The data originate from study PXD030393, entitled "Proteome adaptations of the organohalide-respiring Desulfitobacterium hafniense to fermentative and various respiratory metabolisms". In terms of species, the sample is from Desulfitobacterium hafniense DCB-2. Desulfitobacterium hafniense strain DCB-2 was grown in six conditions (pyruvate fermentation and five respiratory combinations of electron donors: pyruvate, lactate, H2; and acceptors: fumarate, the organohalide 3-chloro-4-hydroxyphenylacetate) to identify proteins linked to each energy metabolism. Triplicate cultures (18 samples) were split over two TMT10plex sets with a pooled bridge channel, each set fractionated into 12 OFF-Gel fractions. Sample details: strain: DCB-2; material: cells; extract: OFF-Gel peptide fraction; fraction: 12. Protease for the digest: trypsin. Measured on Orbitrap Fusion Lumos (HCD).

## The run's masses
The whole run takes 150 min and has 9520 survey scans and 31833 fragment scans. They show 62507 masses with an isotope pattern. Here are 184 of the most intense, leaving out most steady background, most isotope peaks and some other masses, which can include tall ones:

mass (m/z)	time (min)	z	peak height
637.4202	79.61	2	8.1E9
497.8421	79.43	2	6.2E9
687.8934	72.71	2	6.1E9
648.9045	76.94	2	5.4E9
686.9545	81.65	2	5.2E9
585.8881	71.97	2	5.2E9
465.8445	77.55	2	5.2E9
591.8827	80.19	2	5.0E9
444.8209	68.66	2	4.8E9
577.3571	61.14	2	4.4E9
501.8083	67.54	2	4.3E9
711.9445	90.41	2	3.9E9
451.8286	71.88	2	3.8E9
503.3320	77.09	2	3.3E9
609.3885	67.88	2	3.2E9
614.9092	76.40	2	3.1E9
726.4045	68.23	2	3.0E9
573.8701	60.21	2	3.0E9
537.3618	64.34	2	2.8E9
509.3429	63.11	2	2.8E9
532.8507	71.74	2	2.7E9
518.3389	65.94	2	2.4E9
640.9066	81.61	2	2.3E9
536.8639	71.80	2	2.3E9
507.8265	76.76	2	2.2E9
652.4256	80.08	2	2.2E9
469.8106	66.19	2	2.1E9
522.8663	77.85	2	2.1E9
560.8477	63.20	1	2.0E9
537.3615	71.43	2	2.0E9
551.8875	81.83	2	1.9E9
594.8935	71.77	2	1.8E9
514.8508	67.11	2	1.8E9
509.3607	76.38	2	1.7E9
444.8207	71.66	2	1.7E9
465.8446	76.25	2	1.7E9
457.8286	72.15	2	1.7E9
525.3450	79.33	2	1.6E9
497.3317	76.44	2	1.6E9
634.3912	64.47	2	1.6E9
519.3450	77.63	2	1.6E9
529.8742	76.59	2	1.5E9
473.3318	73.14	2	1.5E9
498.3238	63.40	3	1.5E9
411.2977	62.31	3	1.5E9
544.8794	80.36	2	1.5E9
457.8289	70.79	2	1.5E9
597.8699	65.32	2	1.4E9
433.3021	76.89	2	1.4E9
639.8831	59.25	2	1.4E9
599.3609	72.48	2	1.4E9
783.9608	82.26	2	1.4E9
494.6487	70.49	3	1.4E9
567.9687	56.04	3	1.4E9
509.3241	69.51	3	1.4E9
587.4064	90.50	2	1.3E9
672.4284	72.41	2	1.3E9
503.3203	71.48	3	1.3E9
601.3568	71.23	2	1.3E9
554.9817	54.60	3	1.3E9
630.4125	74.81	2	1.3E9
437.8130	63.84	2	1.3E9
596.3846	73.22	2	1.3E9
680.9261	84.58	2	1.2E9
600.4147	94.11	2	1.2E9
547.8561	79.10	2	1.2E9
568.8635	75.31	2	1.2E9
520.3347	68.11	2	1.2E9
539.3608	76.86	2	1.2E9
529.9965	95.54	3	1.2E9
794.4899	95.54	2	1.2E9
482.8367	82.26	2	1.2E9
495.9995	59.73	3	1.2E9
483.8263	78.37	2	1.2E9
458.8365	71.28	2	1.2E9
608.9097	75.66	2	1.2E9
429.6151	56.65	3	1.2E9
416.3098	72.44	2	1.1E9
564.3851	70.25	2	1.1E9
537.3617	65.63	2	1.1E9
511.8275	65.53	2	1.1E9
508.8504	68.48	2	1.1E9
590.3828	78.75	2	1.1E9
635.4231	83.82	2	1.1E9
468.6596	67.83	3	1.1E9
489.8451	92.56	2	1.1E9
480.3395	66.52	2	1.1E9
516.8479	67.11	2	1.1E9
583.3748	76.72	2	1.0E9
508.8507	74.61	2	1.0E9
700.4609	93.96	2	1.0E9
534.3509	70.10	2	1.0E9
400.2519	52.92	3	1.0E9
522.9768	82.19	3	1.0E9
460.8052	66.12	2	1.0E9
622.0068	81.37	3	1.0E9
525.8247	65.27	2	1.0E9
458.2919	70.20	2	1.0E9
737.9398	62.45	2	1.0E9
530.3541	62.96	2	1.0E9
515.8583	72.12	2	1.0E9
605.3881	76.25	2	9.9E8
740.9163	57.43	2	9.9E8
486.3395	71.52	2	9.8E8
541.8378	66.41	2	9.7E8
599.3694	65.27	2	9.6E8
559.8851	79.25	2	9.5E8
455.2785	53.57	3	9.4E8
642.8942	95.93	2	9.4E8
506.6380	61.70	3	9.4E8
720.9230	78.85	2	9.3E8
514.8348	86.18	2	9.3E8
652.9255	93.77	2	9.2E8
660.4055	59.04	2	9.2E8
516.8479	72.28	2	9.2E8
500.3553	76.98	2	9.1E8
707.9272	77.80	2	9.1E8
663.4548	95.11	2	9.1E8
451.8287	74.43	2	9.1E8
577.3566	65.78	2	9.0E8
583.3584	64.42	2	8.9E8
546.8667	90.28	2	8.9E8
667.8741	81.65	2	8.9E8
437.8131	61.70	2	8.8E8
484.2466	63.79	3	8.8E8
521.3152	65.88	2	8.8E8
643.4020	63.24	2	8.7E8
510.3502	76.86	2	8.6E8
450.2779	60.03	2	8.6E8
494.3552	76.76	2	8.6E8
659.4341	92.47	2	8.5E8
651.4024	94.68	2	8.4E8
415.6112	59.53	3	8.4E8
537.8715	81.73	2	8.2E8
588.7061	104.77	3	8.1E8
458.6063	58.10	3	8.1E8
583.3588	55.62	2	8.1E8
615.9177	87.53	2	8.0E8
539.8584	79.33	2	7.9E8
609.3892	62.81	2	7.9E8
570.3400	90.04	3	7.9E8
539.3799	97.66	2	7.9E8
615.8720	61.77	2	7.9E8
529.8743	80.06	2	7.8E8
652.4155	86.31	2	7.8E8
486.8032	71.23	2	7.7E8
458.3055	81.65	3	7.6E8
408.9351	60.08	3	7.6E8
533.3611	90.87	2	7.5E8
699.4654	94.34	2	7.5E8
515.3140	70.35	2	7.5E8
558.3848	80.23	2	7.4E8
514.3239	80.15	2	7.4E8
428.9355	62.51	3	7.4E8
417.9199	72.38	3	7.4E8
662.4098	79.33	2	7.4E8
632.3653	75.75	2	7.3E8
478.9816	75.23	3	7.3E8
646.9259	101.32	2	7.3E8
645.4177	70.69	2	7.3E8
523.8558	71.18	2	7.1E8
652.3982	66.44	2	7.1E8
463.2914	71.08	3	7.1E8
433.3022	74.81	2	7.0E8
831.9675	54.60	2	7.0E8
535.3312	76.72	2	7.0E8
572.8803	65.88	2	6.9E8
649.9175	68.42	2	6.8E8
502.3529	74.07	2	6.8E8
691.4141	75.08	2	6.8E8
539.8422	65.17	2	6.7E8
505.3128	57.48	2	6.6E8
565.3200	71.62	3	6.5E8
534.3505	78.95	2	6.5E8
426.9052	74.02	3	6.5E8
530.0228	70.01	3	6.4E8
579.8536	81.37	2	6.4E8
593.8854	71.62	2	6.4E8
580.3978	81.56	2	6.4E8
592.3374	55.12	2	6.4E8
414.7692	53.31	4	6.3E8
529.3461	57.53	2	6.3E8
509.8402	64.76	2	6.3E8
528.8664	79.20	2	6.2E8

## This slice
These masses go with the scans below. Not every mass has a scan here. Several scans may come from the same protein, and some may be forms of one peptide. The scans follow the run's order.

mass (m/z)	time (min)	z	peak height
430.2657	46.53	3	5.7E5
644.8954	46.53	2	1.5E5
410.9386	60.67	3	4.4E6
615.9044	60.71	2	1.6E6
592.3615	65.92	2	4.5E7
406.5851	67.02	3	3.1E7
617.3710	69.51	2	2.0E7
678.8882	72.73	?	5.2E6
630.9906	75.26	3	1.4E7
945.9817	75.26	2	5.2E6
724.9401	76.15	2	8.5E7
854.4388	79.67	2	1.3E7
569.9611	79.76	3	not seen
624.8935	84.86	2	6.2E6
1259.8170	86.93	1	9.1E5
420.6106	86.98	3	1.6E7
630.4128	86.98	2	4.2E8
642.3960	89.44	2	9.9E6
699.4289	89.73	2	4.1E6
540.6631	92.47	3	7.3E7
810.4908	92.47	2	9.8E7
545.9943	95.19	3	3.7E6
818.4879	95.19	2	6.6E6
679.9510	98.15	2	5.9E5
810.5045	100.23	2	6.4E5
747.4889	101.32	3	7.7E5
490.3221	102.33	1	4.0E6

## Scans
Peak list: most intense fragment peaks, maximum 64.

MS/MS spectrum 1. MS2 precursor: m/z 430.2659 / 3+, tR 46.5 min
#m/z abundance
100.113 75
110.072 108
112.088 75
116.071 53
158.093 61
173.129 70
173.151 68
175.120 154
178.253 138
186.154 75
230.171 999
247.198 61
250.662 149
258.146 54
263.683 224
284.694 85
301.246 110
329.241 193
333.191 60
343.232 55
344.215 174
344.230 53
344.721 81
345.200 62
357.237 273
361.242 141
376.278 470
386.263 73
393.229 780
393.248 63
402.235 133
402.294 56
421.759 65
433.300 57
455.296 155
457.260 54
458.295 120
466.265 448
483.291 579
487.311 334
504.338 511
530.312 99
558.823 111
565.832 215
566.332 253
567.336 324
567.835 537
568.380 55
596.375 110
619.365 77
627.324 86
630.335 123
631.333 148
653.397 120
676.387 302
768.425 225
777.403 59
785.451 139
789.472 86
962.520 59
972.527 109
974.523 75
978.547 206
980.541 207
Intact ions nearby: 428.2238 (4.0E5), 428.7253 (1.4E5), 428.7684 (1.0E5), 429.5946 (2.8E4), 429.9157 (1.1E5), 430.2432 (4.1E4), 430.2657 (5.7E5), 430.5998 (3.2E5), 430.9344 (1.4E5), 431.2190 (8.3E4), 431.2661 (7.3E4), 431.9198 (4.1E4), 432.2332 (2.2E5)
Matches:
* [TMT6plex]-NRIGDQK[TMT6plex]: 0.99
Protein: 4Fe-4S ferredoxin-type domain-containing protein (Dhaf_3083, B8G045)
Peak assignments: 230.17 intact tag | 393.23 b5++ | 483.29 b2-NH3 | 504.34 y2 | 376.28 y1 | 487.31 y2-NH3 | 676.39 y4 | 768.43 b5-NH3 | 344.22 b1 | 250.66 b2++ | 785.45 b5 | 653.40 b4-NH3 | 596.38 b3-NH3 | 789.47 y5 | 619.37 y3 | 112.09 Imm-R-NH3 | 457.26 b6++

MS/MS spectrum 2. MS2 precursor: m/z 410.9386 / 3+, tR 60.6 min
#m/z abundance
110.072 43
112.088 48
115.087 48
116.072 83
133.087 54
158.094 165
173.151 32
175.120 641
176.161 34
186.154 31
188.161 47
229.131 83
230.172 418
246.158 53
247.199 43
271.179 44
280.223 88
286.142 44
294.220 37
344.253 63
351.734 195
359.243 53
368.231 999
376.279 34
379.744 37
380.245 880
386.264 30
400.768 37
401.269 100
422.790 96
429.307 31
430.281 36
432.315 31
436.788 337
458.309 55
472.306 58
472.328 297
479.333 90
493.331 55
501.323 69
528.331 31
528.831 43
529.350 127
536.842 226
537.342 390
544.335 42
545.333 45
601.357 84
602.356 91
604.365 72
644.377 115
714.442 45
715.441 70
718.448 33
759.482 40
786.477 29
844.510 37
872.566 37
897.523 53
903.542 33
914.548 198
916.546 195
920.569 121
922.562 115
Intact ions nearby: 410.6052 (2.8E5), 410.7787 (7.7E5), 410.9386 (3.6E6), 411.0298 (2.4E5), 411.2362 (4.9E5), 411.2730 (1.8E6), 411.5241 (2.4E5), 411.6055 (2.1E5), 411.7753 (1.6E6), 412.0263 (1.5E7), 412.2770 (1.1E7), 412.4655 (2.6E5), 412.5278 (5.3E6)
Matches:
* [TMT6plex]-K[TMT6plex]GDLIAR: 0.95
Protein: RND related barrel-sandwich hybrid domain-containing protein (Dhaf_4048, B8FT42)
Peak assignments: 380.25 b3++ | 175.12 y1 | 230.17 intact tag | 436.79 b4++ | 472.33 y4 | 158.09 y1-NH3 | 644.38 y6 | 229.13 y2-NH3 | 493.33 b5++ | 359.24 y3 | 246.16 y2 | 112.09 Imm-R-NH3 | 286.14 internal-GDL | 759.48 b3 | 872.57 b4 | 294.22 b1++

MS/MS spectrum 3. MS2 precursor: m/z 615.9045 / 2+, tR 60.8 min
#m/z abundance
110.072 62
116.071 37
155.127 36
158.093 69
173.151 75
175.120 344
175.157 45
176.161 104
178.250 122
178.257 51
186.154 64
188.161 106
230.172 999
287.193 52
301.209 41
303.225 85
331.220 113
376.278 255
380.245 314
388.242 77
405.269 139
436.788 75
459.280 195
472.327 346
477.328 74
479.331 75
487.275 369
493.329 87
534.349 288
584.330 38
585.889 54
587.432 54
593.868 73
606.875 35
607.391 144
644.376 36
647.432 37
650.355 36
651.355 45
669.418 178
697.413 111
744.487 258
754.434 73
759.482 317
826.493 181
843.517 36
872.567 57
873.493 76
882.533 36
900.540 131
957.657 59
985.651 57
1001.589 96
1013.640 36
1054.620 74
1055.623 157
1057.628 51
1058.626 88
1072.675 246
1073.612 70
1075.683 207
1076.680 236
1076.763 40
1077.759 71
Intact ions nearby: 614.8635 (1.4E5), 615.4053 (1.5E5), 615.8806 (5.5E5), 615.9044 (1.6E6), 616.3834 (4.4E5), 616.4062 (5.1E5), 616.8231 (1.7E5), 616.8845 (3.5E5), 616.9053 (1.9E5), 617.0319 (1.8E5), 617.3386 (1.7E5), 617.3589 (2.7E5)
The same neutral mass as scan 2, at another charge and at about the same time. Recurring here: scan 2's b3, b4, b4++, b5++, y1, y4 and y6.
Matches:
* [TMT6plex]-K[TMT6plex]GDLIAR: 0.90
Protein: RND related barrel-sandwich hybrid domain-containing protein (Dhaf_4048, B8FT42)
Peak assignments: 230.17 intact tag | 472.33 y4 | 175.12 y1 | 759.48 b3 | 607.39 precursor-NH3++ | 493.33 b5++ | 436.79 b4++ | 158.09 y1-NH3 | 957.66 a5 | 872.57 b4 | 985.65 b5 | 587.43 b1 | 644.38 y6

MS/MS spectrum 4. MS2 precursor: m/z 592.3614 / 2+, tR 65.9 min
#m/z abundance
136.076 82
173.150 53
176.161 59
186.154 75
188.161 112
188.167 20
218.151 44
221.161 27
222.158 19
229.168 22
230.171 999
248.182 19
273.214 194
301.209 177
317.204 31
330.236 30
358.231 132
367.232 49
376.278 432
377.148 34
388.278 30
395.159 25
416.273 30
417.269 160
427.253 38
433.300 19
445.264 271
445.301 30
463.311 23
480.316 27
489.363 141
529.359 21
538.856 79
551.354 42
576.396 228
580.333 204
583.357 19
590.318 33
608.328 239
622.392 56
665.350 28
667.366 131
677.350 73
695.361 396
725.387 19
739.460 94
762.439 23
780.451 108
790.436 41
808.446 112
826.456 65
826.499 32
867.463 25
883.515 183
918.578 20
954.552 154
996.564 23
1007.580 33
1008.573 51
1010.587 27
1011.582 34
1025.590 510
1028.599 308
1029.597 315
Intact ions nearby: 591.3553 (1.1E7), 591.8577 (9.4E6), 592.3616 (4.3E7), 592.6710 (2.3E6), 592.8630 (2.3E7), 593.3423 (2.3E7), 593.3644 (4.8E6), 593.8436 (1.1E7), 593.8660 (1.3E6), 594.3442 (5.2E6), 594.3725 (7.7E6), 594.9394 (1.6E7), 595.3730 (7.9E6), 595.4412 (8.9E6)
Matches:
* [TMT6plex]-AGSYSIK[TMT6plex]: 0.99
Protein: 4Fe-4S ferredoxin-type domain-containing protein (Dhaf_3083, B8G045)
Peak assignments: 230.17 intact tag | 376.28 y1 | 695.36 b5 | 445.26 b3 | 608.33 b4 | 576.40 y3 | 580.33 a4 | 273.21 a1 | 883.52 y6 | 301.21 b1 | 417.27 a3 | 489.36 y2 | 358.23 b2 | 667.37 a5 | 808.45 b6 | 780.45 a6 | 739.46 y4 | 136.08 Imm-Y | 677.35 b5-H2O | 790.44 b6-H2O | 427.25 b3-H2O | 590.32 b4-H2O | 826.50 y5 | 330.24 a2 | 395.16 internal-GSYS | 583.36 precursor-H2O++

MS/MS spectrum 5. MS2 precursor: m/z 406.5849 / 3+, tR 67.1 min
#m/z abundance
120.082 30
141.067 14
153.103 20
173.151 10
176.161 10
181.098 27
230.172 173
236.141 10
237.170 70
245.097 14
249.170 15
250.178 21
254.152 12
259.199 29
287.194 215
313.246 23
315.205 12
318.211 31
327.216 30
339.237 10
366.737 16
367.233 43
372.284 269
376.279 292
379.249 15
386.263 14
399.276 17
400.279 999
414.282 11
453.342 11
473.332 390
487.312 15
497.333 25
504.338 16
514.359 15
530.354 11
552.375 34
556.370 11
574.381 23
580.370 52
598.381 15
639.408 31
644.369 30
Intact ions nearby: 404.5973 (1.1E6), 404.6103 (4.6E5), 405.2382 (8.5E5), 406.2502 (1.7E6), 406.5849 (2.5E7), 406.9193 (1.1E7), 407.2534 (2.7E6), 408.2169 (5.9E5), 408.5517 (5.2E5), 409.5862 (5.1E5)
Matches:
* [TMT6plex]-GLPM[Oxidation]TPK[TMT6plex]: 0.85
Protein: 4Fe-4S ferredoxin-type domain-containing protein (Dhaf_3083, B8G045)
Peak assignments: 400.28 b2 | 473.33 y2 | 376.28 y1 | 372.28 a2 | 287.19 b1 | 230.17 intact tag | 237.17 y2++ | 580.37 b4-CH4SO | 644.37 b4 | 259.20 a1 | 497.33 b3 | 574.38 y3 | 245.10 internal-PM[Oxidation] | 556.37 y3-H2O

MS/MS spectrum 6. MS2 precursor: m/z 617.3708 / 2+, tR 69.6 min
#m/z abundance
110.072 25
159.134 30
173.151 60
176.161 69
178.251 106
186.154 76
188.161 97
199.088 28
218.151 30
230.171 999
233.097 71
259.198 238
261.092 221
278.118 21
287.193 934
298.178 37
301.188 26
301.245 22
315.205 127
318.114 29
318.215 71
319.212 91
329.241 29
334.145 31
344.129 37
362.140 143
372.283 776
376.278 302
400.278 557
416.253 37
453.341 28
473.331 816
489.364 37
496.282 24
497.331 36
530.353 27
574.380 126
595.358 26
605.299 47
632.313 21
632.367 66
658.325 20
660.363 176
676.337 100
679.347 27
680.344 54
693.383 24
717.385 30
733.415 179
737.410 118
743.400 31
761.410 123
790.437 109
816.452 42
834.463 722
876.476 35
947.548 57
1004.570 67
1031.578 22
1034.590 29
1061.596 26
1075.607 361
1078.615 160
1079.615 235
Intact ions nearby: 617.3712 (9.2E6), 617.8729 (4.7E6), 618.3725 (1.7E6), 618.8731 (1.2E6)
Compared with scan 5, this peptide measures about 15.99 Da heavier. Recurring here: that scan's b1, b2, b3, y1, y2 and y3. Moved by the same mass: scan 5's b4 to 660.36.
Matches:
* [TMT6plex]-GLPM[Dioxidation]TPK[TMT6plex]: 0.90
Protein: 4Fe-4S ferredoxin-type domain-containing protein (Dhaf_3083, B8G045)
Peak assignments: 230.17 intact tag | 287.19 b1 | 473.33 y2 | 372.28 a2 | 834.46 y5 | 400.28 b2 | 376.28 y1 | 259.20 a1 | 261.09 internal-PM[Dioxidation] | 733.42 a5 | 660.36 b4 | 362.14 internal-PM[Dioxidation]T | 574.38 y3 | 761.41 b5 | 737.41 y4 | 233.10 internal-PM[Dioxidation]-CO | 632.37 a4 | 947.55 y6 | 816.45 y5-H2O | 344.13 internal-PM[Dioxidation]T-H2O | 497.33 b3 | 743.40 b5-H2O

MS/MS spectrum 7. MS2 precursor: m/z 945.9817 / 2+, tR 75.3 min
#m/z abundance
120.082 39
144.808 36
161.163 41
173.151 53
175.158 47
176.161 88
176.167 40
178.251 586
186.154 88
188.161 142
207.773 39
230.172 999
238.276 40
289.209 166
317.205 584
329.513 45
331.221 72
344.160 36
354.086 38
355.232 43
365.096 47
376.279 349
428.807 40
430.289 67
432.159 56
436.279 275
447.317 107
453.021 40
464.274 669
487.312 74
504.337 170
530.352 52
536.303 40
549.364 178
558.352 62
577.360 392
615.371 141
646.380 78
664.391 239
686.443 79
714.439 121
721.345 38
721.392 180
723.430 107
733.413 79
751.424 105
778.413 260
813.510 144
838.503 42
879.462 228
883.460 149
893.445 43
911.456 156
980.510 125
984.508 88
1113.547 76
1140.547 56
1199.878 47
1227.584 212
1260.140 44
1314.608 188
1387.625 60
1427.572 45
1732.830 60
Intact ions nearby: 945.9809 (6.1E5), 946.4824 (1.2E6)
Matches:
* [TMT6plex]-SFLSSC[Carbamidomethyl]TTGGC[Carbamidomethyl]GAK[TMT6plex]: 0.99
Protein: Selenide, water dikinase (selD, B8FWU2)
Peak assignments: 230.17 intact tag | 464.27 b2 | 317.21 b1 | 577.36 b3 | 376.28 y1 | 436.28 a2 | 778.41 y6 | 664.39 b4 | 879.46 y7 | 1314.61 y11 | 721.39 y5 | 549.36 a3 | 504.34 y3 | 289.21 a1 | 911.46 b6 | 883.46 a6 | 980.51 y8 | 447.32 y2 | 723.43 a5 | 751.42 b5 | 733.41 b5-H2O | 646.38 b4-H2O | 1113.55 b8 | 487.31 y3-NH3 | 430.29 y2-NH3 | 1387.63 b11 | 1140.55 y9 | 893.45 b6-H2O | 120.08 Imm-F

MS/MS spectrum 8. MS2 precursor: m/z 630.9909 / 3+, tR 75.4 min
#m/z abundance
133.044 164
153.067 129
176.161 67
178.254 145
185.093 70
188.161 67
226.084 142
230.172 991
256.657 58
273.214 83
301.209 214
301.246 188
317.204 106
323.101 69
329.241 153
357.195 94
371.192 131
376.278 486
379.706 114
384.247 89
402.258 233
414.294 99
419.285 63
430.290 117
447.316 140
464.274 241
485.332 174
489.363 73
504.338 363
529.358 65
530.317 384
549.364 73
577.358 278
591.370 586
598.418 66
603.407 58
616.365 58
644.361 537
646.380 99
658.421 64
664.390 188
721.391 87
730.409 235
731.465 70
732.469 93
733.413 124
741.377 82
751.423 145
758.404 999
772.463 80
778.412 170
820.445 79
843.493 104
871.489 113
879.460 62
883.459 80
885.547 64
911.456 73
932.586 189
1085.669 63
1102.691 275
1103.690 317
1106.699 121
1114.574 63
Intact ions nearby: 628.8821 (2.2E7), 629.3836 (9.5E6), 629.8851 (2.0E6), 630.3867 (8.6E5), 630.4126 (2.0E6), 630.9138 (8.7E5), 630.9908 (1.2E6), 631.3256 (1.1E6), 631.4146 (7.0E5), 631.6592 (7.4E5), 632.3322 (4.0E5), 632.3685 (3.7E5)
Same neutral mass as scan 7, at another charge and at about the same time. Shared peaks include scan 7's b5, b6, y1, y2, y3, y5, y6 and y7.
Matches:
* [TMT6plex]-SFLSSC[Carbamidomethyl]TTGGC[Carbamidomethyl]GAK[TMT6plex]: 0.99
Protein: Selenide, water dikinase (selD, B8FWU2)
Peak assignments: 230.17 intact tag | 376.28 y1 | 504.34 y3 | 577.36 b3 | 464.27 b2 | 664.39 b4 | 778.41 y6 | 133.04 Imm-C(cam) | 751.42 b5 | 447.32 y2 | 733.41 b5-H2O | 430.29 y2-NH3 | 317.20 b1 | 646.38 b4-H2O | 721.39 y5 | 883.46 a6 | 549.36 a3 | 911.46 b6 | 879.46 y7

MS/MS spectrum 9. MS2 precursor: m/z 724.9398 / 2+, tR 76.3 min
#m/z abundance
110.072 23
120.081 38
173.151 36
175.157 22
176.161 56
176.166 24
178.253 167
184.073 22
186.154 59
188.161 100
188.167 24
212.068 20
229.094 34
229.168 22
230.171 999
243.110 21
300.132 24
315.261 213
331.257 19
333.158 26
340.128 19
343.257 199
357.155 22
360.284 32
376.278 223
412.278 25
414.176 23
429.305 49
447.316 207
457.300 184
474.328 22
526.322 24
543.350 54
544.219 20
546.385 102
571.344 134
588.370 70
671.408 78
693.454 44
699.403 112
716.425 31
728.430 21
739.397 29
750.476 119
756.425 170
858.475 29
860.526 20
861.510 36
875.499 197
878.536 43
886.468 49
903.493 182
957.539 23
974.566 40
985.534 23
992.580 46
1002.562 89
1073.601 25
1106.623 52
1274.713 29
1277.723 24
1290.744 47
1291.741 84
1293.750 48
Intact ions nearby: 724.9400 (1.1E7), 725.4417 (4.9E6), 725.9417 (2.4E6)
Matches:
* [TMT6plex]-LNNQGFVAK[TMT6plex]: 0.99
Protein: Valine--tRNA ligase (valS, B8FVG4)
Peak assignments: 230.17 intact tag | 376.28 y1 | 315.26 a1 | 447.32 y2 | 343.26 b1 | 875.50 a6 | 457.30 b2 | 903.49 b6 | 756.43 b5 | 571.34 b3 | 750.48 y5 | 699.40 b4 | 546.39 y3 | 1002.56 b7 | 671.41 a4 | 543.35 a3 | 1106.62 y8 | 886.47 b6-NH3 | 429.31 a2 | 992.58 y7 | 693.45 y4 | 878.54 y6 | 974.57 a7 | 120.08 Imm-F | 861.51 y6-NH3 | 229.09 internal-NN | 716.43 precursor-NH3++ | 739.40 b5-NH3 | 333.16 internal-QGF | 1073.60 b8 | 300.13 internal-NQG | 414.18 internal-NNQG | 985.53 b7-NH3 | 357.16 internal-NNQ | 728.43 a5 | 243.11 internal-NQ

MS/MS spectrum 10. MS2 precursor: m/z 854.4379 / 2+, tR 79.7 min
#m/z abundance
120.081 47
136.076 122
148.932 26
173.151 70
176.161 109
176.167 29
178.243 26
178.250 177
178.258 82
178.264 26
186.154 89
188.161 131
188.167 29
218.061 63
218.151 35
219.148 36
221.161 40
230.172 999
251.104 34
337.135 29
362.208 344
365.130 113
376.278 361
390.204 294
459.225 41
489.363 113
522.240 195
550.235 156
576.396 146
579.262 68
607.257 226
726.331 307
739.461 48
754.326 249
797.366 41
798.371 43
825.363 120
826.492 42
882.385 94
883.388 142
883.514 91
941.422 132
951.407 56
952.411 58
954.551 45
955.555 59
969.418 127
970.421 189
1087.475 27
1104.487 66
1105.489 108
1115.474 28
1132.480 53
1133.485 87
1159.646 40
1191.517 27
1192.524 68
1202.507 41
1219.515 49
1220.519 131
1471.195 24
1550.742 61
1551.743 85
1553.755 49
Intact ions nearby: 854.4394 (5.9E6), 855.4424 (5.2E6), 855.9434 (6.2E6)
Compared with scan 4, the neutral mass is about 524.15 Da heavier. Shared peaks include that scan's y1, y2, y3, y4, y5 and y6. Shifted by that mass: that scan's b1 to 825.36 (b5 here), b2 to 882.39 (b6 here), b3 to 969.42 (b7 here), b4 to 1132.48 (b8 here), b5 to 1219.52 (b9 here).
Matches:
* [TMT6plex]-C[Carbamidomethyl]C[Carbamidomethyl]GFAGSYSIK[TMT6plex]: 0.99
Protein: 4Fe-4S ferredoxin-type domain-containing protein (Dhaf_3083, B8G045)
Peak assignments: 230.17 intact tag | 376.28 y1 | 362.21 a1 | 726.33 a4 | 390.20 b1 | 754.33 b4 | 607.26 b3 | 522.24 a2 | 550.24 b2 | 576.40 y3 | 941.42 a7 | 969.42 b7 | 136.08 Imm-Y | 825.36 b5 | 365.13 internal-C[Carbamidomethyl]GF | 489.36 y2 | 882.39 b6 | 883.51 y6 | 579.26 a3 | 1104.49 a8 | 218.06 internal-C[Carbamidomethyl]G | 952.41 b7-H2O isotope | 951.41 b7-H2O | 1132.48 b8 | 1219.52 b9 | 739.46 y4 | 120.08 Imm-F | 954.55 y7 | 826.49 y5 | 797.37 a5 | 251.10 internal-SY | 1191.52 a9

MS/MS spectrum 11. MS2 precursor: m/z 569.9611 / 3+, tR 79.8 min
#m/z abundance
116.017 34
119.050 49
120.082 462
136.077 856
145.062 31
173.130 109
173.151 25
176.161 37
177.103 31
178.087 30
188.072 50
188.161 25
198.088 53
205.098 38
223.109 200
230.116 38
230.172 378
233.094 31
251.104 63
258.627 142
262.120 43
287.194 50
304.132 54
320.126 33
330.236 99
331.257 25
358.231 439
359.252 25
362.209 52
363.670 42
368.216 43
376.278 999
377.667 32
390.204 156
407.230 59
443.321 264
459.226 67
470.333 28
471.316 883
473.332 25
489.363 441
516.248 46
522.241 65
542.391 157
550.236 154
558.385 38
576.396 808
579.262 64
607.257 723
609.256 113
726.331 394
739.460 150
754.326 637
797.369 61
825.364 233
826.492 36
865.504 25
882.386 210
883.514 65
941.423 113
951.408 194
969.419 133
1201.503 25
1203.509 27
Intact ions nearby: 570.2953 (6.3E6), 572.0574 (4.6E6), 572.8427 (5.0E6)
Same neutral mass as scan 10, at another charge and at about the same time. Shared peaks include scan 10's b6, b7, y1, y2, y3, y4, y5 and y6.
Matches:
* [TMT6plex]-C[Carbamidomethyl]C[Carbamidomethyl]GFAGSYSIK[TMT6plex]: 0.99
Protein: 4Fe-4S ferredoxin-type domain-containing protein (Dhaf_3083, B8G045)
Peak assignments: 376.28 y1 | 136.08 Imm-Y | 576.40 y3 | 607.26 b3 | 754.33 b4 | 120.08 Imm-F | 489.36 y2 | 726.33 a4 | 230.17 intact tag | 825.36 b5 | 882.39 b6 | 223.11 internal-SY-CO | 951.41 b7-H2O | 390.20 b1 | 550.24 b2 | 739.46 y4 | 969.42 b7 | 941.42 a7 | 883.51 y6 | 522.24 a2 | 579.26 a3 | 251.10 internal-SY | 797.37 a5 | 362.21 a1 | 558.39 y3-H2O | 205.10 internal-GF | 826.49 y5 | 145.06 internal-GS | 177.10 internal-GF-CO | 233.09 internal-SY-H2O | 1201.50 b9-H2O | 865.50 y6-H2O | 359.25 y1-NH3

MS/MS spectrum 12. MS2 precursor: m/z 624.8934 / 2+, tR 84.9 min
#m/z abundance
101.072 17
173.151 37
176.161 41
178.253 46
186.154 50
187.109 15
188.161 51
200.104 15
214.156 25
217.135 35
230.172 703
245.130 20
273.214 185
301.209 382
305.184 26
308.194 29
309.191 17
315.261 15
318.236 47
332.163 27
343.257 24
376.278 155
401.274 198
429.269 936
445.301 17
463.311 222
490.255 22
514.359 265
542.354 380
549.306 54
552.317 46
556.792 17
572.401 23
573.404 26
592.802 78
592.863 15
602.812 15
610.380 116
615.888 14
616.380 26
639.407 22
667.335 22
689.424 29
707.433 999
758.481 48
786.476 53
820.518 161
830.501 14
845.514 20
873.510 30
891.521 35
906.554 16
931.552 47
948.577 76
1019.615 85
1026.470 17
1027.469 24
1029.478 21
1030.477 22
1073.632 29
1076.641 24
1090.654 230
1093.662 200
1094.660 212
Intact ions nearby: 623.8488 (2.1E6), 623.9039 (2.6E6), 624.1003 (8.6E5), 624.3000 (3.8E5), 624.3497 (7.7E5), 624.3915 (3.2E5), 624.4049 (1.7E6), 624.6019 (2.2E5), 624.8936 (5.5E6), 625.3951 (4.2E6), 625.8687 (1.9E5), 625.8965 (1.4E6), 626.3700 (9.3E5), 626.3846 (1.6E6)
Matches:
* [TMT6plex]-AQLPFSK[TMT6plex]: 0.99
Protein: 4Fe-4S ferredoxin-type domain-containing protein (Dhaf_3083, B8G045)
Peak assignments: 707.43 y4 | 429.27 b2 | 230.17 intact tag | 301.21 b1 | 542.35 b3 | 514.36 a3 | 463.31 y2 | 401.27 a2 | 273.21 a1 | 820.52 y5 | 376.28 y1 | 610.38 y3 | 948.58 y6 | 786.48 b5 | 758.48 a5 | 931.55 y6-NH3 | 217.14 internal-PF-CO | 873.51 b6 | 689.42 y4-H2O | 332.16 internal-PFS | 616.38 precursor-NH3++ | 639.41 b4 | 245.13 internal-PF | 845.51 a6 | 101.07 Imm-Q | 445.30 y2-H2O | 615.89 precursor-H2O++

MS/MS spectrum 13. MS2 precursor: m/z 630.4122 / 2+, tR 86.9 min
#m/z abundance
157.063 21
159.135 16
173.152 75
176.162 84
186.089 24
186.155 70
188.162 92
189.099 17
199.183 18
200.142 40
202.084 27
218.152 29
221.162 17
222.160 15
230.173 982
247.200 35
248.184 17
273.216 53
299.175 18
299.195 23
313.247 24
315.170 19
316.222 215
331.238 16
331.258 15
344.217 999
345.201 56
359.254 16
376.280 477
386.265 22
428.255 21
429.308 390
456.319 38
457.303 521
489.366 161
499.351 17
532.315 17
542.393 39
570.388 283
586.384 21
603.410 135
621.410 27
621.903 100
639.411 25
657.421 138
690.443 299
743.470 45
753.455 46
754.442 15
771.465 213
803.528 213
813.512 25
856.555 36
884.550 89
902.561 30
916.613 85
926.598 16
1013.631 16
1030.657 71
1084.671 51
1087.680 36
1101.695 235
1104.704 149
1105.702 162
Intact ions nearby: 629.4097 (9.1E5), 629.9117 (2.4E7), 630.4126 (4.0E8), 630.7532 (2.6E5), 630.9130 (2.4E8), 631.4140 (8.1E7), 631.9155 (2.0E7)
Matches:
* [TMT6plex]-NILSNIK[TMT6plex]: 0.99
Protein: 4Fe-4S ferredoxin-type domain-containing protein (Dhaf_3083, B8G045)
Peak assignments: 344.22 b1 | 230.17 intact tag | 457.30 b2 | 376.28 y1 | 429.31 a2 | 690.44 y4 | 570.39 b3 | 316.22 a1 | 771.47 b5 | 803.53 y5 | 489.37 y2 | 657.42 b4 | 603.41 y3 | 621.90 precursor-NH3++ | 884.55 b6 | 916.61 y6 | 753.46 b5-H2O | 743.47 a5 | 542.39 a3 | 856.56 a6 | 202.08 internal-SN | 621.41 precursor-H2O++ | 639.41 b4-H2O | 428.26 internal-ILSN | 586.38 y3-NH3 | 315.17 internal-LSN | 359.25 y1-NH3 | 754.44 b5-NH3

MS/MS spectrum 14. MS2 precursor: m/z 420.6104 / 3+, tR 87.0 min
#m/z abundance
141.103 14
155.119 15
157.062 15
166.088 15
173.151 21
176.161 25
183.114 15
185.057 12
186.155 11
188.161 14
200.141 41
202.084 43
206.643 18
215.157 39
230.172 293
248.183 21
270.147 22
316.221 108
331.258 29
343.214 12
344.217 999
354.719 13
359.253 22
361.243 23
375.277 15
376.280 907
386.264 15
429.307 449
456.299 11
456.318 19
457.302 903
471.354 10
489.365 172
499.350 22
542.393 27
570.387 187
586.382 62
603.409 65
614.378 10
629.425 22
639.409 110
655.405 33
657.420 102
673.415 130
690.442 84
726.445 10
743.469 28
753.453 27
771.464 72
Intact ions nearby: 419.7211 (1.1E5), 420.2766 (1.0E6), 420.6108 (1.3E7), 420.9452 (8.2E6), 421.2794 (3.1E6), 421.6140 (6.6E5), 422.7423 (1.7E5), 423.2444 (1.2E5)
Same neutral mass as scan 13, at another charge and at about the same time. Shared peaks include scan 13's b2, b3, b4, b5, y1, y2, y3 and y4.
Matches:
* [TMT6plex]-NILSNIK[TMT6plex]: 0.99
Protein: 4Fe-4S ferredoxin-type domain-containing protein (Dhaf_3083, B8G045)
Peak assignments: 344.22 b1 | 376.28 y1 | 457.30 b2 | 429.31 a2 | 230.17 intact tag | 570.39 b3 | 489.37 y2 | 673.42 y4-NH3 | 639.41 b4-H2O | 316.22 a1 | 657.42 b4 | 690.44 y4 | 771.46 b5 | 603.41 y3 | 586.38 y3-NH3 | 202.08 internal-SN | 743.47 a5 | 542.39 a3 | 753.45 b5-H2O | 359.25 y1-NH3 | 629.43 a4 | 471.35 y2-H2O

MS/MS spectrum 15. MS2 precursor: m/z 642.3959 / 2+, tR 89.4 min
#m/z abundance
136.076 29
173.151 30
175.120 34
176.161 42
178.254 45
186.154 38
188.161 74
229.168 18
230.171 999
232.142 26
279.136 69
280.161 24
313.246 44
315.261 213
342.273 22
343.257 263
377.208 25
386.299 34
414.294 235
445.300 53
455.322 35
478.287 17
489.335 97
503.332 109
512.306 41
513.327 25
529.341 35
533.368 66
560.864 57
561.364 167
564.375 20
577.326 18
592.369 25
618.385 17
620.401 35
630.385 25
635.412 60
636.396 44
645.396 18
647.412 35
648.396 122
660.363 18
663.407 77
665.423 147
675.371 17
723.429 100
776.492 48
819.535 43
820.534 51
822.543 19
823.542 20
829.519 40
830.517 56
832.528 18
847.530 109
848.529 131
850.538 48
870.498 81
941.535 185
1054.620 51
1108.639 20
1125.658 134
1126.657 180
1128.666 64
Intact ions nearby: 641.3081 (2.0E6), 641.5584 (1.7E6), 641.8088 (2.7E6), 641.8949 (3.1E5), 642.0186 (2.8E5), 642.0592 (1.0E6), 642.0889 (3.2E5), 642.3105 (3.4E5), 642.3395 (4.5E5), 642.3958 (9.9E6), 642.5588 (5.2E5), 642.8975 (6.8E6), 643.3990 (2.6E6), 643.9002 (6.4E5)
Matches:
* [TMT6plex]-IAFSK[TMT6plex]PY: 0.95
Protein: Extracellular solute-binding protein family 3 (Dhaf_4550, B8FWQ3)
Peak assignments: 230.17 intact tag | 343.26 b1 | 414.29 b2 | 315.26 a1 | 941.54 y6 | 561.36 b3 | 648.40 b4 | 503.33 b5++ | 723.43 y4 | 870.50 y5 | 663.41 internal-AFSK[TMT6plex] | 279.14 y2 | 533.37 a3 | 636.40 y3 | 620.40 a4 | 386.30 a2 | 136.08 Imm-Y | 630.39 b4-H2O | 592.37 internal-FSK[TMT6plex] | 618.39 y3-H2O

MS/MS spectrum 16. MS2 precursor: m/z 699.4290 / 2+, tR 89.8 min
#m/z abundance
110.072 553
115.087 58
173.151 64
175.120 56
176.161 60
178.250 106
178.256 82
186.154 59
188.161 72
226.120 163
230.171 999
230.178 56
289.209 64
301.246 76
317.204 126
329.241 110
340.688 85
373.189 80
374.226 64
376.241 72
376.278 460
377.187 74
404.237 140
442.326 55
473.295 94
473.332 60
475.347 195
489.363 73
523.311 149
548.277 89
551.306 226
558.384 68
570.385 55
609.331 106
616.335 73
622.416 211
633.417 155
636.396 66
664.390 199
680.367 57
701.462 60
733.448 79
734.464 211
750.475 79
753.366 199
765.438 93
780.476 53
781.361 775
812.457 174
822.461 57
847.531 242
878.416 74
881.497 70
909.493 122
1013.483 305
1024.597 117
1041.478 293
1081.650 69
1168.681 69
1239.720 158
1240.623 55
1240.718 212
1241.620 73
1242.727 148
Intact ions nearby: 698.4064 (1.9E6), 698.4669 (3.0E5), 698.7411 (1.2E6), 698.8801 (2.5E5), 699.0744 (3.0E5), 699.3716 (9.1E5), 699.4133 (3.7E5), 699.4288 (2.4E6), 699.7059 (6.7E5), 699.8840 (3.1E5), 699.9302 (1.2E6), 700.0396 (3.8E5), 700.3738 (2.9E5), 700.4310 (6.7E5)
Matches:
* [TMT6plex]-SSFLTGSLK[TMT6plex]: 0.99
Protein: RND related barrel-sandwich hybrid domain-containing protein (Dhaf_4048, B8FT42)
Peak assignments: 230.17 intact tag | 376.28 y1 | 551.31 b3 | 734.46 y5 | 664.39 b4 | 633.42 y4 | 523.31 a3 | 404.24 b2 | 317.20 b1 | 909.49 b7 | 765.44 b5 | 489.36 y2 | 376.24 a2 | 881.50 a7 | 1081.65 y8 | 558.38 y3-H2O | 636.40 a4 | 289.21 a1 | 822.46 b6

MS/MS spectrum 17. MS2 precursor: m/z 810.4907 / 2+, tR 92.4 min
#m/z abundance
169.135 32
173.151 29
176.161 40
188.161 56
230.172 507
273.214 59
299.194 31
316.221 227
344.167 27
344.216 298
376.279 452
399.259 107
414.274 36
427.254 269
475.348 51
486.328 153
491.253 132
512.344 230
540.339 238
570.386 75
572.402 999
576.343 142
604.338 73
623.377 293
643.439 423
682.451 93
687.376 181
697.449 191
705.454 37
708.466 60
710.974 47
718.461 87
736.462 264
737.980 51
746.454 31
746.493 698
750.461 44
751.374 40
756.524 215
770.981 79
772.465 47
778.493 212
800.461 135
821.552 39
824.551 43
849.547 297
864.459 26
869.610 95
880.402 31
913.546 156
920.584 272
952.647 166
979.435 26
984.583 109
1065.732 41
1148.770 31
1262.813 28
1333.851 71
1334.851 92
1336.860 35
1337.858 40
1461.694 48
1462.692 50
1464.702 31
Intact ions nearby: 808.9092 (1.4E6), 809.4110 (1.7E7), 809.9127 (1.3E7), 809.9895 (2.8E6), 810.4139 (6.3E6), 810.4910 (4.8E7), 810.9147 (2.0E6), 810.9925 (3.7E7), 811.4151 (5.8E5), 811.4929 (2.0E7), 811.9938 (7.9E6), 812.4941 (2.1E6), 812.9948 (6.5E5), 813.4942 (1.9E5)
Matches:
* [TMT6plex]-NM[Oxidation]IM[Oxidation]ILAPVK[TMT6plex]: 0.99
Protein: Translation initiation factor IF-3 (infC, B8FZK0)
Peak assignments: 572.40 y3 | 230.17 intact tag | 376.28 y1 | 643.44 y4 | 344.22 b1 | 427.25 b2-CH4SO | 540.34 b3-CH4SO | 316.22 a1 | 756.52 y5 | 778.49 precursor-CH4SO++ | 687.38 b4-CH4SO | 952.65 y7-CH4SO | 913.55 b6-CH4SO | 576.34 a3 | 800.46 b5-CH4SO | 491.25 b2 | 984.58 b7-CH4SO | 869.61 y6 | 604.34 b3 | 475.35 y2 | 1065.73 y8-CH4SO | 751.37 b4 | 864.46 b5

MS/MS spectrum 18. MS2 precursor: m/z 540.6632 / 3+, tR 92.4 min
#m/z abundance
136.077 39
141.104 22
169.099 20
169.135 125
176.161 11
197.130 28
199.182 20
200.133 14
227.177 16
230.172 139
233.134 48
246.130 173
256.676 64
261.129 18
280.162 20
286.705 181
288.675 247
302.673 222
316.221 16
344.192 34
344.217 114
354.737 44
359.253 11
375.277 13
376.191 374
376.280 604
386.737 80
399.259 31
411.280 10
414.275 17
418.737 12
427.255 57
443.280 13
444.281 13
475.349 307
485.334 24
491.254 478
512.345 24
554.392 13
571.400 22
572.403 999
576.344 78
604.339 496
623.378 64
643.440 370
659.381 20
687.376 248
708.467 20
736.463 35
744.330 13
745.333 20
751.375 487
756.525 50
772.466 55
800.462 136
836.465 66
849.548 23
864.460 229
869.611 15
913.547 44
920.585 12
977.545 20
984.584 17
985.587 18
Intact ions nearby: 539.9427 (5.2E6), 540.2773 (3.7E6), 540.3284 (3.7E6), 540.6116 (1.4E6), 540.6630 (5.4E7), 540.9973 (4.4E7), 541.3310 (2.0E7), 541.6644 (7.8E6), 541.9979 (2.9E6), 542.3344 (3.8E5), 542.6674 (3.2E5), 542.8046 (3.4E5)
The same neutral mass as scan 17, in a different charge state and at about the same time. The peaks in common include scan 17's b4, b5, y1, y2, y3, y4, y5 and y6.
Matches:
* [TMT6plex]-NM[Oxidation]IM[Oxidation]ILAPVK[TMT6plex]: 0.99
Protein: Translation initiation factor IF-3 (infC, B8FZK0)
Peak assignments: 572.40 y3 | 376.28 y1 | 604.34 b3 | 751.38 b4 | 491.25 b2 | 643.44 y4 | 475.35 y2 | 687.38 b4-CH4SO | 864.46 b5 | 286.71 y3++ | 230.17 intact tag | 800.46 b5-CH4SO | 169.14 internal-PV-CO | 344.22 b1 | 576.34 a3 | 836.47 a5 | 427.26 b2-CH4SO | 756.53 y5 | 233.13 internal-M[Oxidation]I-CO | 913.55 b6-CH4SO | 197.13 internal-PV | 141.10 internal-AP-CO | 977.55 b6 | 169.10 internal-AP | 199.18 internal-IL-CO | 261.13 internal-M[Oxidation]I | 985.59 b7-CH4SO isotope | 984.58 b7-CH4SO | 227.18 internal-IL | 316.22 a1 | 869.61 y6 | 554.39 y3-H2O | 359.25 y1-NH3

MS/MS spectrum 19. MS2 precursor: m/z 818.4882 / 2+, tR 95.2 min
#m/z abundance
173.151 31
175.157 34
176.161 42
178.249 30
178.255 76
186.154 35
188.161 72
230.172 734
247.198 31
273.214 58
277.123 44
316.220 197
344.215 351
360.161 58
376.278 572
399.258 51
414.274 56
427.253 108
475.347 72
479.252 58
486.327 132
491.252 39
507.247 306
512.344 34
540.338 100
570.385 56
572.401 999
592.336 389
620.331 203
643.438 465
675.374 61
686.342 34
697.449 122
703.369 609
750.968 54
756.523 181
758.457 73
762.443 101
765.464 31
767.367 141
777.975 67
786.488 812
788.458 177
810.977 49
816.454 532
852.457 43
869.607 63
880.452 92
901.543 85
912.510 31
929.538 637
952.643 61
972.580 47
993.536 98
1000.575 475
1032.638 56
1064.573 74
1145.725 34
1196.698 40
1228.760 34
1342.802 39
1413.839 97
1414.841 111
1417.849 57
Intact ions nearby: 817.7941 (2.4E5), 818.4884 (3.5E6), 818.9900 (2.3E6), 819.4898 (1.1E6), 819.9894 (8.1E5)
Against scan 18, the neutral mass is about 15.99 Da heavier. The peaks in common include scan 18's b1, b2, y1, y2, y3, y4, y5 and y6. Moved by the same mass: that scan's b4 to 767.37, b5 to 880.45, b6 to 993.54.
Matches:
* [TMT6plex]-NM[Oxidation]IM[Dioxidation]ILAPVK[TMT6plex]: 0.90
Protein: Translation initiation factor IF-3 (infC, B8FZK0)
Peak assignments: 572.40 y3 | 786.49 precursor-CH4SO++ | 230.17 intact tag | 929.54 b6-CH4SO | 703.37 b4-CH4SO | 376.28 y1 | 816.45 b5-CH4SO | 1000.58 b7-CH4SO | 643.44 y4 | 344.22 b1 | 316.22 a1 | 756.52 y5 | 767.37 b4 | 427.25 b2-CH4SO | 540.34 b3-CH4SO | 993.54 b6 | 880.45 b5 | 1064.57 b7 | 475.35 y2 | 869.61 y6 | 1032.64 y7 | 852.46 a5 | 1196.70 b9-CH4SO | 491.25 b2 | 1228.76 y9-CH4SO | 1145.73 y8

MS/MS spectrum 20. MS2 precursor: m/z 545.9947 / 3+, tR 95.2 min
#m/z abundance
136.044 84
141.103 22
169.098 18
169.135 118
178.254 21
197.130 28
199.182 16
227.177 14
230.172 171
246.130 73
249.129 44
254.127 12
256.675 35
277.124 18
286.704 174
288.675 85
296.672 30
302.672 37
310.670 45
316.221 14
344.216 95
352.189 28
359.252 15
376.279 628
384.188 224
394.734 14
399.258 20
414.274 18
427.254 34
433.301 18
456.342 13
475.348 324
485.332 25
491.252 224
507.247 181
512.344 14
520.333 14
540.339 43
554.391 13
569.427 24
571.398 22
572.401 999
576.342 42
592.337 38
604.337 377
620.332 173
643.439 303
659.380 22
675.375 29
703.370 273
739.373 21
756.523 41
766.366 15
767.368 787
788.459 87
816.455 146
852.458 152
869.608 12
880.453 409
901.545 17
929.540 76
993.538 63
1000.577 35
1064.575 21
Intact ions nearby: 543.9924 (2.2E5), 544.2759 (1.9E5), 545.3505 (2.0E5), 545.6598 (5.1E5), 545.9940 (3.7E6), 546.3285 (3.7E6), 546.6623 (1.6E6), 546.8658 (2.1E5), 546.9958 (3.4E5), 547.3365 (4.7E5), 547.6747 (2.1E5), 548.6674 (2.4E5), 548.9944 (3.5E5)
Same neutral mass as scan 19, at another charge and at about the same time. Shared peaks include scan 19's b6, b7, y1, y2, y3, y4, y5 and y6.
Matches:
* [TMT6plex]-NM[Oxidation]IM[Dioxidation]ILAPVK[TMT6plex]: 0.90
Protein: Translation initiation factor IF-3 (infC, B8FZK0)
Peak assignments: 572.40 y3 | 767.37 b4 | 376.28 y1 | 880.45 b5 | 604.34 b3 | 475.35 y2 | 643.44 y4 | 703.37 b4-CH4SO | 491.25 b2 | 286.70 y3++ | 230.17 intact tag | 852.46 a5 | 816.46 b5-CH4SO | 169.14 internal-PV-CO | 344.22 b1 | 929.54 b6-CH4SO | 993.54 b6 | 249.13 internal-IM[Dioxidation]-CO | 540.34 b3-CH4SO | 576.34 a3 | 756.52 y5 | 1000.58 b7-CH4SO | 427.25 b2-CH4SO | 197.13 internal-PV | 141.10 internal-AP-CO | 1064.58 b7 | 739.37 a4 | 169.10 internal-AP | 277.12 internal-IM[Dioxidation] | 199.18 internal-IL-CO | 359.25 y1-NH3 | 316.22 a1 | 227.18 internal-IL | 554.39 y3-H2O | 869.61 y6

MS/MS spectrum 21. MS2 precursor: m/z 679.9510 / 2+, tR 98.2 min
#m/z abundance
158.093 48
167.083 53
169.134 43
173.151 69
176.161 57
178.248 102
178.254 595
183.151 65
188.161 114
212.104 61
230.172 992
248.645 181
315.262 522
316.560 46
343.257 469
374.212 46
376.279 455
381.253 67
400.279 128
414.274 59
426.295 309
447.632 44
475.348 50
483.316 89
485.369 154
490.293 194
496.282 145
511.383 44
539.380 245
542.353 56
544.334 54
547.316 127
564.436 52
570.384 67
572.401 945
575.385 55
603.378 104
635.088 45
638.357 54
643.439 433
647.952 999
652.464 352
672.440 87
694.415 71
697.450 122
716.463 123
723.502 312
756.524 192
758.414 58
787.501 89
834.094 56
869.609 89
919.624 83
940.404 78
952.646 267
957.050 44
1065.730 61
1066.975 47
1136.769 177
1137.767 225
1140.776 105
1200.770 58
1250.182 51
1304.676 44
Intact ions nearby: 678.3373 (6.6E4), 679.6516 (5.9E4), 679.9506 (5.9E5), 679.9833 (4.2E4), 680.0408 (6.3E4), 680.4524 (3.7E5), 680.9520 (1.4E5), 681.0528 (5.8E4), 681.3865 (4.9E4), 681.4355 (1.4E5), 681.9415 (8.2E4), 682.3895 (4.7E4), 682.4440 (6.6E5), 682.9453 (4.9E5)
Compared with scan 17, the neutral mass is about 261.08 Da lighter. Recurring here: that scan's y1, y2, y3, y4, y5 and y6. Moved by the same mass: scan 17's b3 to 343.26 (b1 here), b4 to 490.29 (b2 here), b5 to 603.38 (b3 here).
Matches:
* [TMT6plex]-IM[Oxidation]ILAPVK[TMT6plex]: 0.99
Protein: Translation initiation factor IF-3 (infC, B8FZK0)
Peak assignments: 647.95 precursor-CH4SO++ | 230.17 intact tag | 572.40 y3 | 315.26 a1 | 343.26 b1 | 376.28 y1 | 643.44 y4 | 652.46 b4-CH4SO | 723.50 b5-CH4SO | 426.30 b2-CH4SO | 952.65 y7-CH4SO | 539.38 b3-CH4SO | 490.29 b2 | 756.52 y5 | 716.46 b4 | 603.38 b3 | 787.50 b5 | 869.61 y6 | 919.62 b7-CH4SO | 381.25 internal-LAPV | 575.39 a3 | 475.35 y2 | 374.21 internal-M[Oxidation]IL

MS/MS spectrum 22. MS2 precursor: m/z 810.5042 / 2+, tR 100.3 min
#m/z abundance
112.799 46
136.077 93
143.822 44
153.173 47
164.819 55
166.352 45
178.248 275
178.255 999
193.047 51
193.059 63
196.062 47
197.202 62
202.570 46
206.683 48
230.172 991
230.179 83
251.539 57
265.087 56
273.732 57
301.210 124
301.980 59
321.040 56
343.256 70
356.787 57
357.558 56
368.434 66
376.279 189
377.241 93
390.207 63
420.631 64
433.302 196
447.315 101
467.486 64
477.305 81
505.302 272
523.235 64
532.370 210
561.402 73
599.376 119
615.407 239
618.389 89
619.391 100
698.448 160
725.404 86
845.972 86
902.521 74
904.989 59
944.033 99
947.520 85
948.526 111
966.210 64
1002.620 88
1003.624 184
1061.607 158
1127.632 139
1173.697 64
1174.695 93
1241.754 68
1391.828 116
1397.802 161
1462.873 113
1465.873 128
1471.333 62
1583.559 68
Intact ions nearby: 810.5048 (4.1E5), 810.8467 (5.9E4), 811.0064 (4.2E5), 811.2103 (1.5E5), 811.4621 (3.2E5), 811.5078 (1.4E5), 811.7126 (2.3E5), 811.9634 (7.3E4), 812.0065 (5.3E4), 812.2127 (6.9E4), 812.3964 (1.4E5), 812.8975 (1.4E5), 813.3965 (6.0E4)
Matches: not identified

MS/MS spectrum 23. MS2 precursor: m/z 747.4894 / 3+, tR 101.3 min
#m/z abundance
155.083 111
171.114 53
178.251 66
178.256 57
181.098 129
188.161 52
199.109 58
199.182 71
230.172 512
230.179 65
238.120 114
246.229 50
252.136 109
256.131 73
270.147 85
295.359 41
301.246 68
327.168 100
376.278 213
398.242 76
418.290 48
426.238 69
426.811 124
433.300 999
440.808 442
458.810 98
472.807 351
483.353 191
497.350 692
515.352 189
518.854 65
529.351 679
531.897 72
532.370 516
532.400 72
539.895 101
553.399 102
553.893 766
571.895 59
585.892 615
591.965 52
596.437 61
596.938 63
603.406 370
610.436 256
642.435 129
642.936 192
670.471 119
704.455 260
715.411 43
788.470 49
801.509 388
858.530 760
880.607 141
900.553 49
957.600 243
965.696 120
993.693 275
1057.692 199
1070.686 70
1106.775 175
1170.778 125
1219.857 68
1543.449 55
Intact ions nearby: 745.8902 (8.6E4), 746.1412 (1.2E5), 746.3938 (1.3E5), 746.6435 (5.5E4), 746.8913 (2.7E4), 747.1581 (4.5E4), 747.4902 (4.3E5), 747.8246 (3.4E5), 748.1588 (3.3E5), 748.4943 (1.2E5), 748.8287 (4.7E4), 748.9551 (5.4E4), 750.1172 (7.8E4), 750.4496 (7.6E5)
Matches:
* [TMT6plex]-M[Oxidation]K[TMT6plex]PLIIIVGPTAVGK[TMT6plex]: 0.99
Protein: tRNA dimethylallyltransferase (miaA, B8FWE4)
Peak assignments: 433.30 y2 | 858.53 y7 | 529.35 b5++ | 585.89 b6++ | 532.37 y3 | 230.17 intact tag | 801.51 y6 | 603.41 y4 | 472.81 b4++ | 993.69 b5-CH4SO | 704.46 y5 | 957.60 y8 | 376.28 y1 | 1057.69 b5 | 642.94 b7++ isotope | 1106.78 b6-CH4SO | 880.61 b4-CH4SO | 181.10 internal-PT-H2O | 642.44 b7++ | 1170.78 b6 | 670.47 b2-CH4SO | 238.12 internal-GPT-H2O | 155.08 internal-GP | 252.14 internal-PTA-H2O | 327.17 internal-GPTA | 270.15 internal-PTA | 256.13 internal-GPT | 1070.69 y9 | 426.24 internal-PTAVG | 1219.86 b7-CH4SO | 199.11 internal-PT | 171.11 internal-AV

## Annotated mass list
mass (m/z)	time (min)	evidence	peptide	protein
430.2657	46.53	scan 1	[TMT6plex]-NRIGDQK[TMT6plex]	4Fe-4S ferredoxin-type domain-containing protein (B8G045)
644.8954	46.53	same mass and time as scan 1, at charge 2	[TMT6plex]-NRIGDQK[TMT6plex]	4Fe-4S ferredoxin-type domain-containing protein (B8G045)
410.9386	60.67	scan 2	[TMT6plex]-K[TMT6plex]GDLIAR	RND related barrel-sandwich hybrid domain-containing protein (B8FT42)
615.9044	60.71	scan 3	[TMT6plex]-K[TMT6plex]GDLIAR	RND related barrel-sandwich hybrid domain-containing protein (B8FT42)
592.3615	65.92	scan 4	[TMT6plex]-AGSYSIK[TMT6plex]	4Fe-4S ferredoxin-type domain-containing protein (B8G045)
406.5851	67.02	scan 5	[TMT6plex]-GLPM[Oxidation]TPK[TMT6plex]	4Fe-4S ferredoxin-type domain-containing protein (B8G045)
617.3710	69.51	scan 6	[TMT6plex]-GLPM[Dioxidation]TPK[TMT6plex]	4Fe-4S ferredoxin-type domain-containing protein (B8G045)
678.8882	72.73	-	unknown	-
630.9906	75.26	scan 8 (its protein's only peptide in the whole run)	[TMT6plex]-SFLSSC[Carbamidomethyl]TTGGC[Carbamidomethyl]GAK[TMT6plex]	selD (rests on one peptide)
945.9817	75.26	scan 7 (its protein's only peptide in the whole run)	[TMT6plex]-SFLSSC[Carbamidomethyl]TTGGC[Carbamidomethyl]GAK[TMT6plex]	selD (rests on one peptide)
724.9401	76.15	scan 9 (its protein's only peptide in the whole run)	[TMT6plex]-LNNQGFVAK[TMT6plex]	valS (rests on one peptide)
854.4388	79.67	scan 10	[TMT6plex]-C[Carbamidomethyl]C[Carbamidomethyl]GFAGSYSIK[TMT6plex]	4Fe-4S ferredoxin-type domain-containing protein (B8G045)
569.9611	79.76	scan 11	[TMT6plex]-C[Carbamidomethyl]C[Carbamidomethyl]GFAGSYSIK[TMT6plex]	4Fe-4S ferredoxin-type domain-containing protein (B8G045)
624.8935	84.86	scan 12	[TMT6plex]-AQLPFSK[TMT6plex]	4Fe-4S ferredoxin-type domain-containing protein (B8G045)
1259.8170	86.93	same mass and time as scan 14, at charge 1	[TMT6plex]-NILSNIK[TMT6plex]	4Fe-4S ferredoxin-type domain-containing protein (B8G045)
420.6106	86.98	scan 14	[TMT6plex]-NILSNIK[TMT6plex]	4Fe-4S ferredoxin-type domain-containing protein (B8G045)
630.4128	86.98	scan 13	[TMT6plex]-NILSNIK[TMT6plex]	4Fe-4S ferredoxin-type domain-containing protein (B8G045)
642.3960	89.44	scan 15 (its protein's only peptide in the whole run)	[TMT6plex]-IAFSK[TMT6plex]PY	Extracellular solute-binding protein family 3 (B8FWQ3) (rests on one peptide)
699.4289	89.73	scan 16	[TMT6plex]-SSFLTGSLK[TMT6plex]	RND related barrel-sandwich hybrid domain-containing protein (B8FT42)
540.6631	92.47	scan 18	[TMT6plex]-NM[Oxidation]IM[Oxidation]ILAPVK[TMT6plex]	infC
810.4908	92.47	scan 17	[TMT6plex]-NM[Oxidation]IM[Oxidation]ILAPVK[TMT6plex]	infC
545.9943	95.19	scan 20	[TMT6plex]-NM[Oxidation]IM[Dioxidation]ILAPVK[TMT6plex]	infC
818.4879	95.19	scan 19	[TMT6plex]-NM[Oxidation]IM[Dioxidation]ILAPVK[TMT6plex]	infC
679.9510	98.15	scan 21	[TMT6plex]-IM[Oxidation]ILAPVK[TMT6plex]	infC
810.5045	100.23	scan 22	unknown	-
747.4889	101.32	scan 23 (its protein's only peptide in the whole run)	[TMT6plex]-M[Oxidation]K[TMT6plex]PLIIIVGPTAVGK[TMT6plex]	miaA (rests on one peptide)
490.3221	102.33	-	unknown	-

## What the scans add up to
- Scans 1, 4, 5, 6, 10, 11, 12, 13 and 14: 6 peptides of 4Fe-4S ferredoxin-type domain-containing protein (Dhaf_3083, B8G045). These scans cover residues 386-399, 421-427, 625-631 and 644-654 of its 717 residues.
- Scans 2, 3 and 16: 2 peptides of RND related barrel-sandwich hybrid domain-containing protein (Dhaf_4048, B8FT42). These scans cover residues 36-44 and 90-96 of its 332 residues.
- Scans 17, 18, 19, 20 and 21: 2 peptides of Translation initiation factor IF-3 (infC, B8FZK0). These scans cover residues 187-196 of its 198 residues.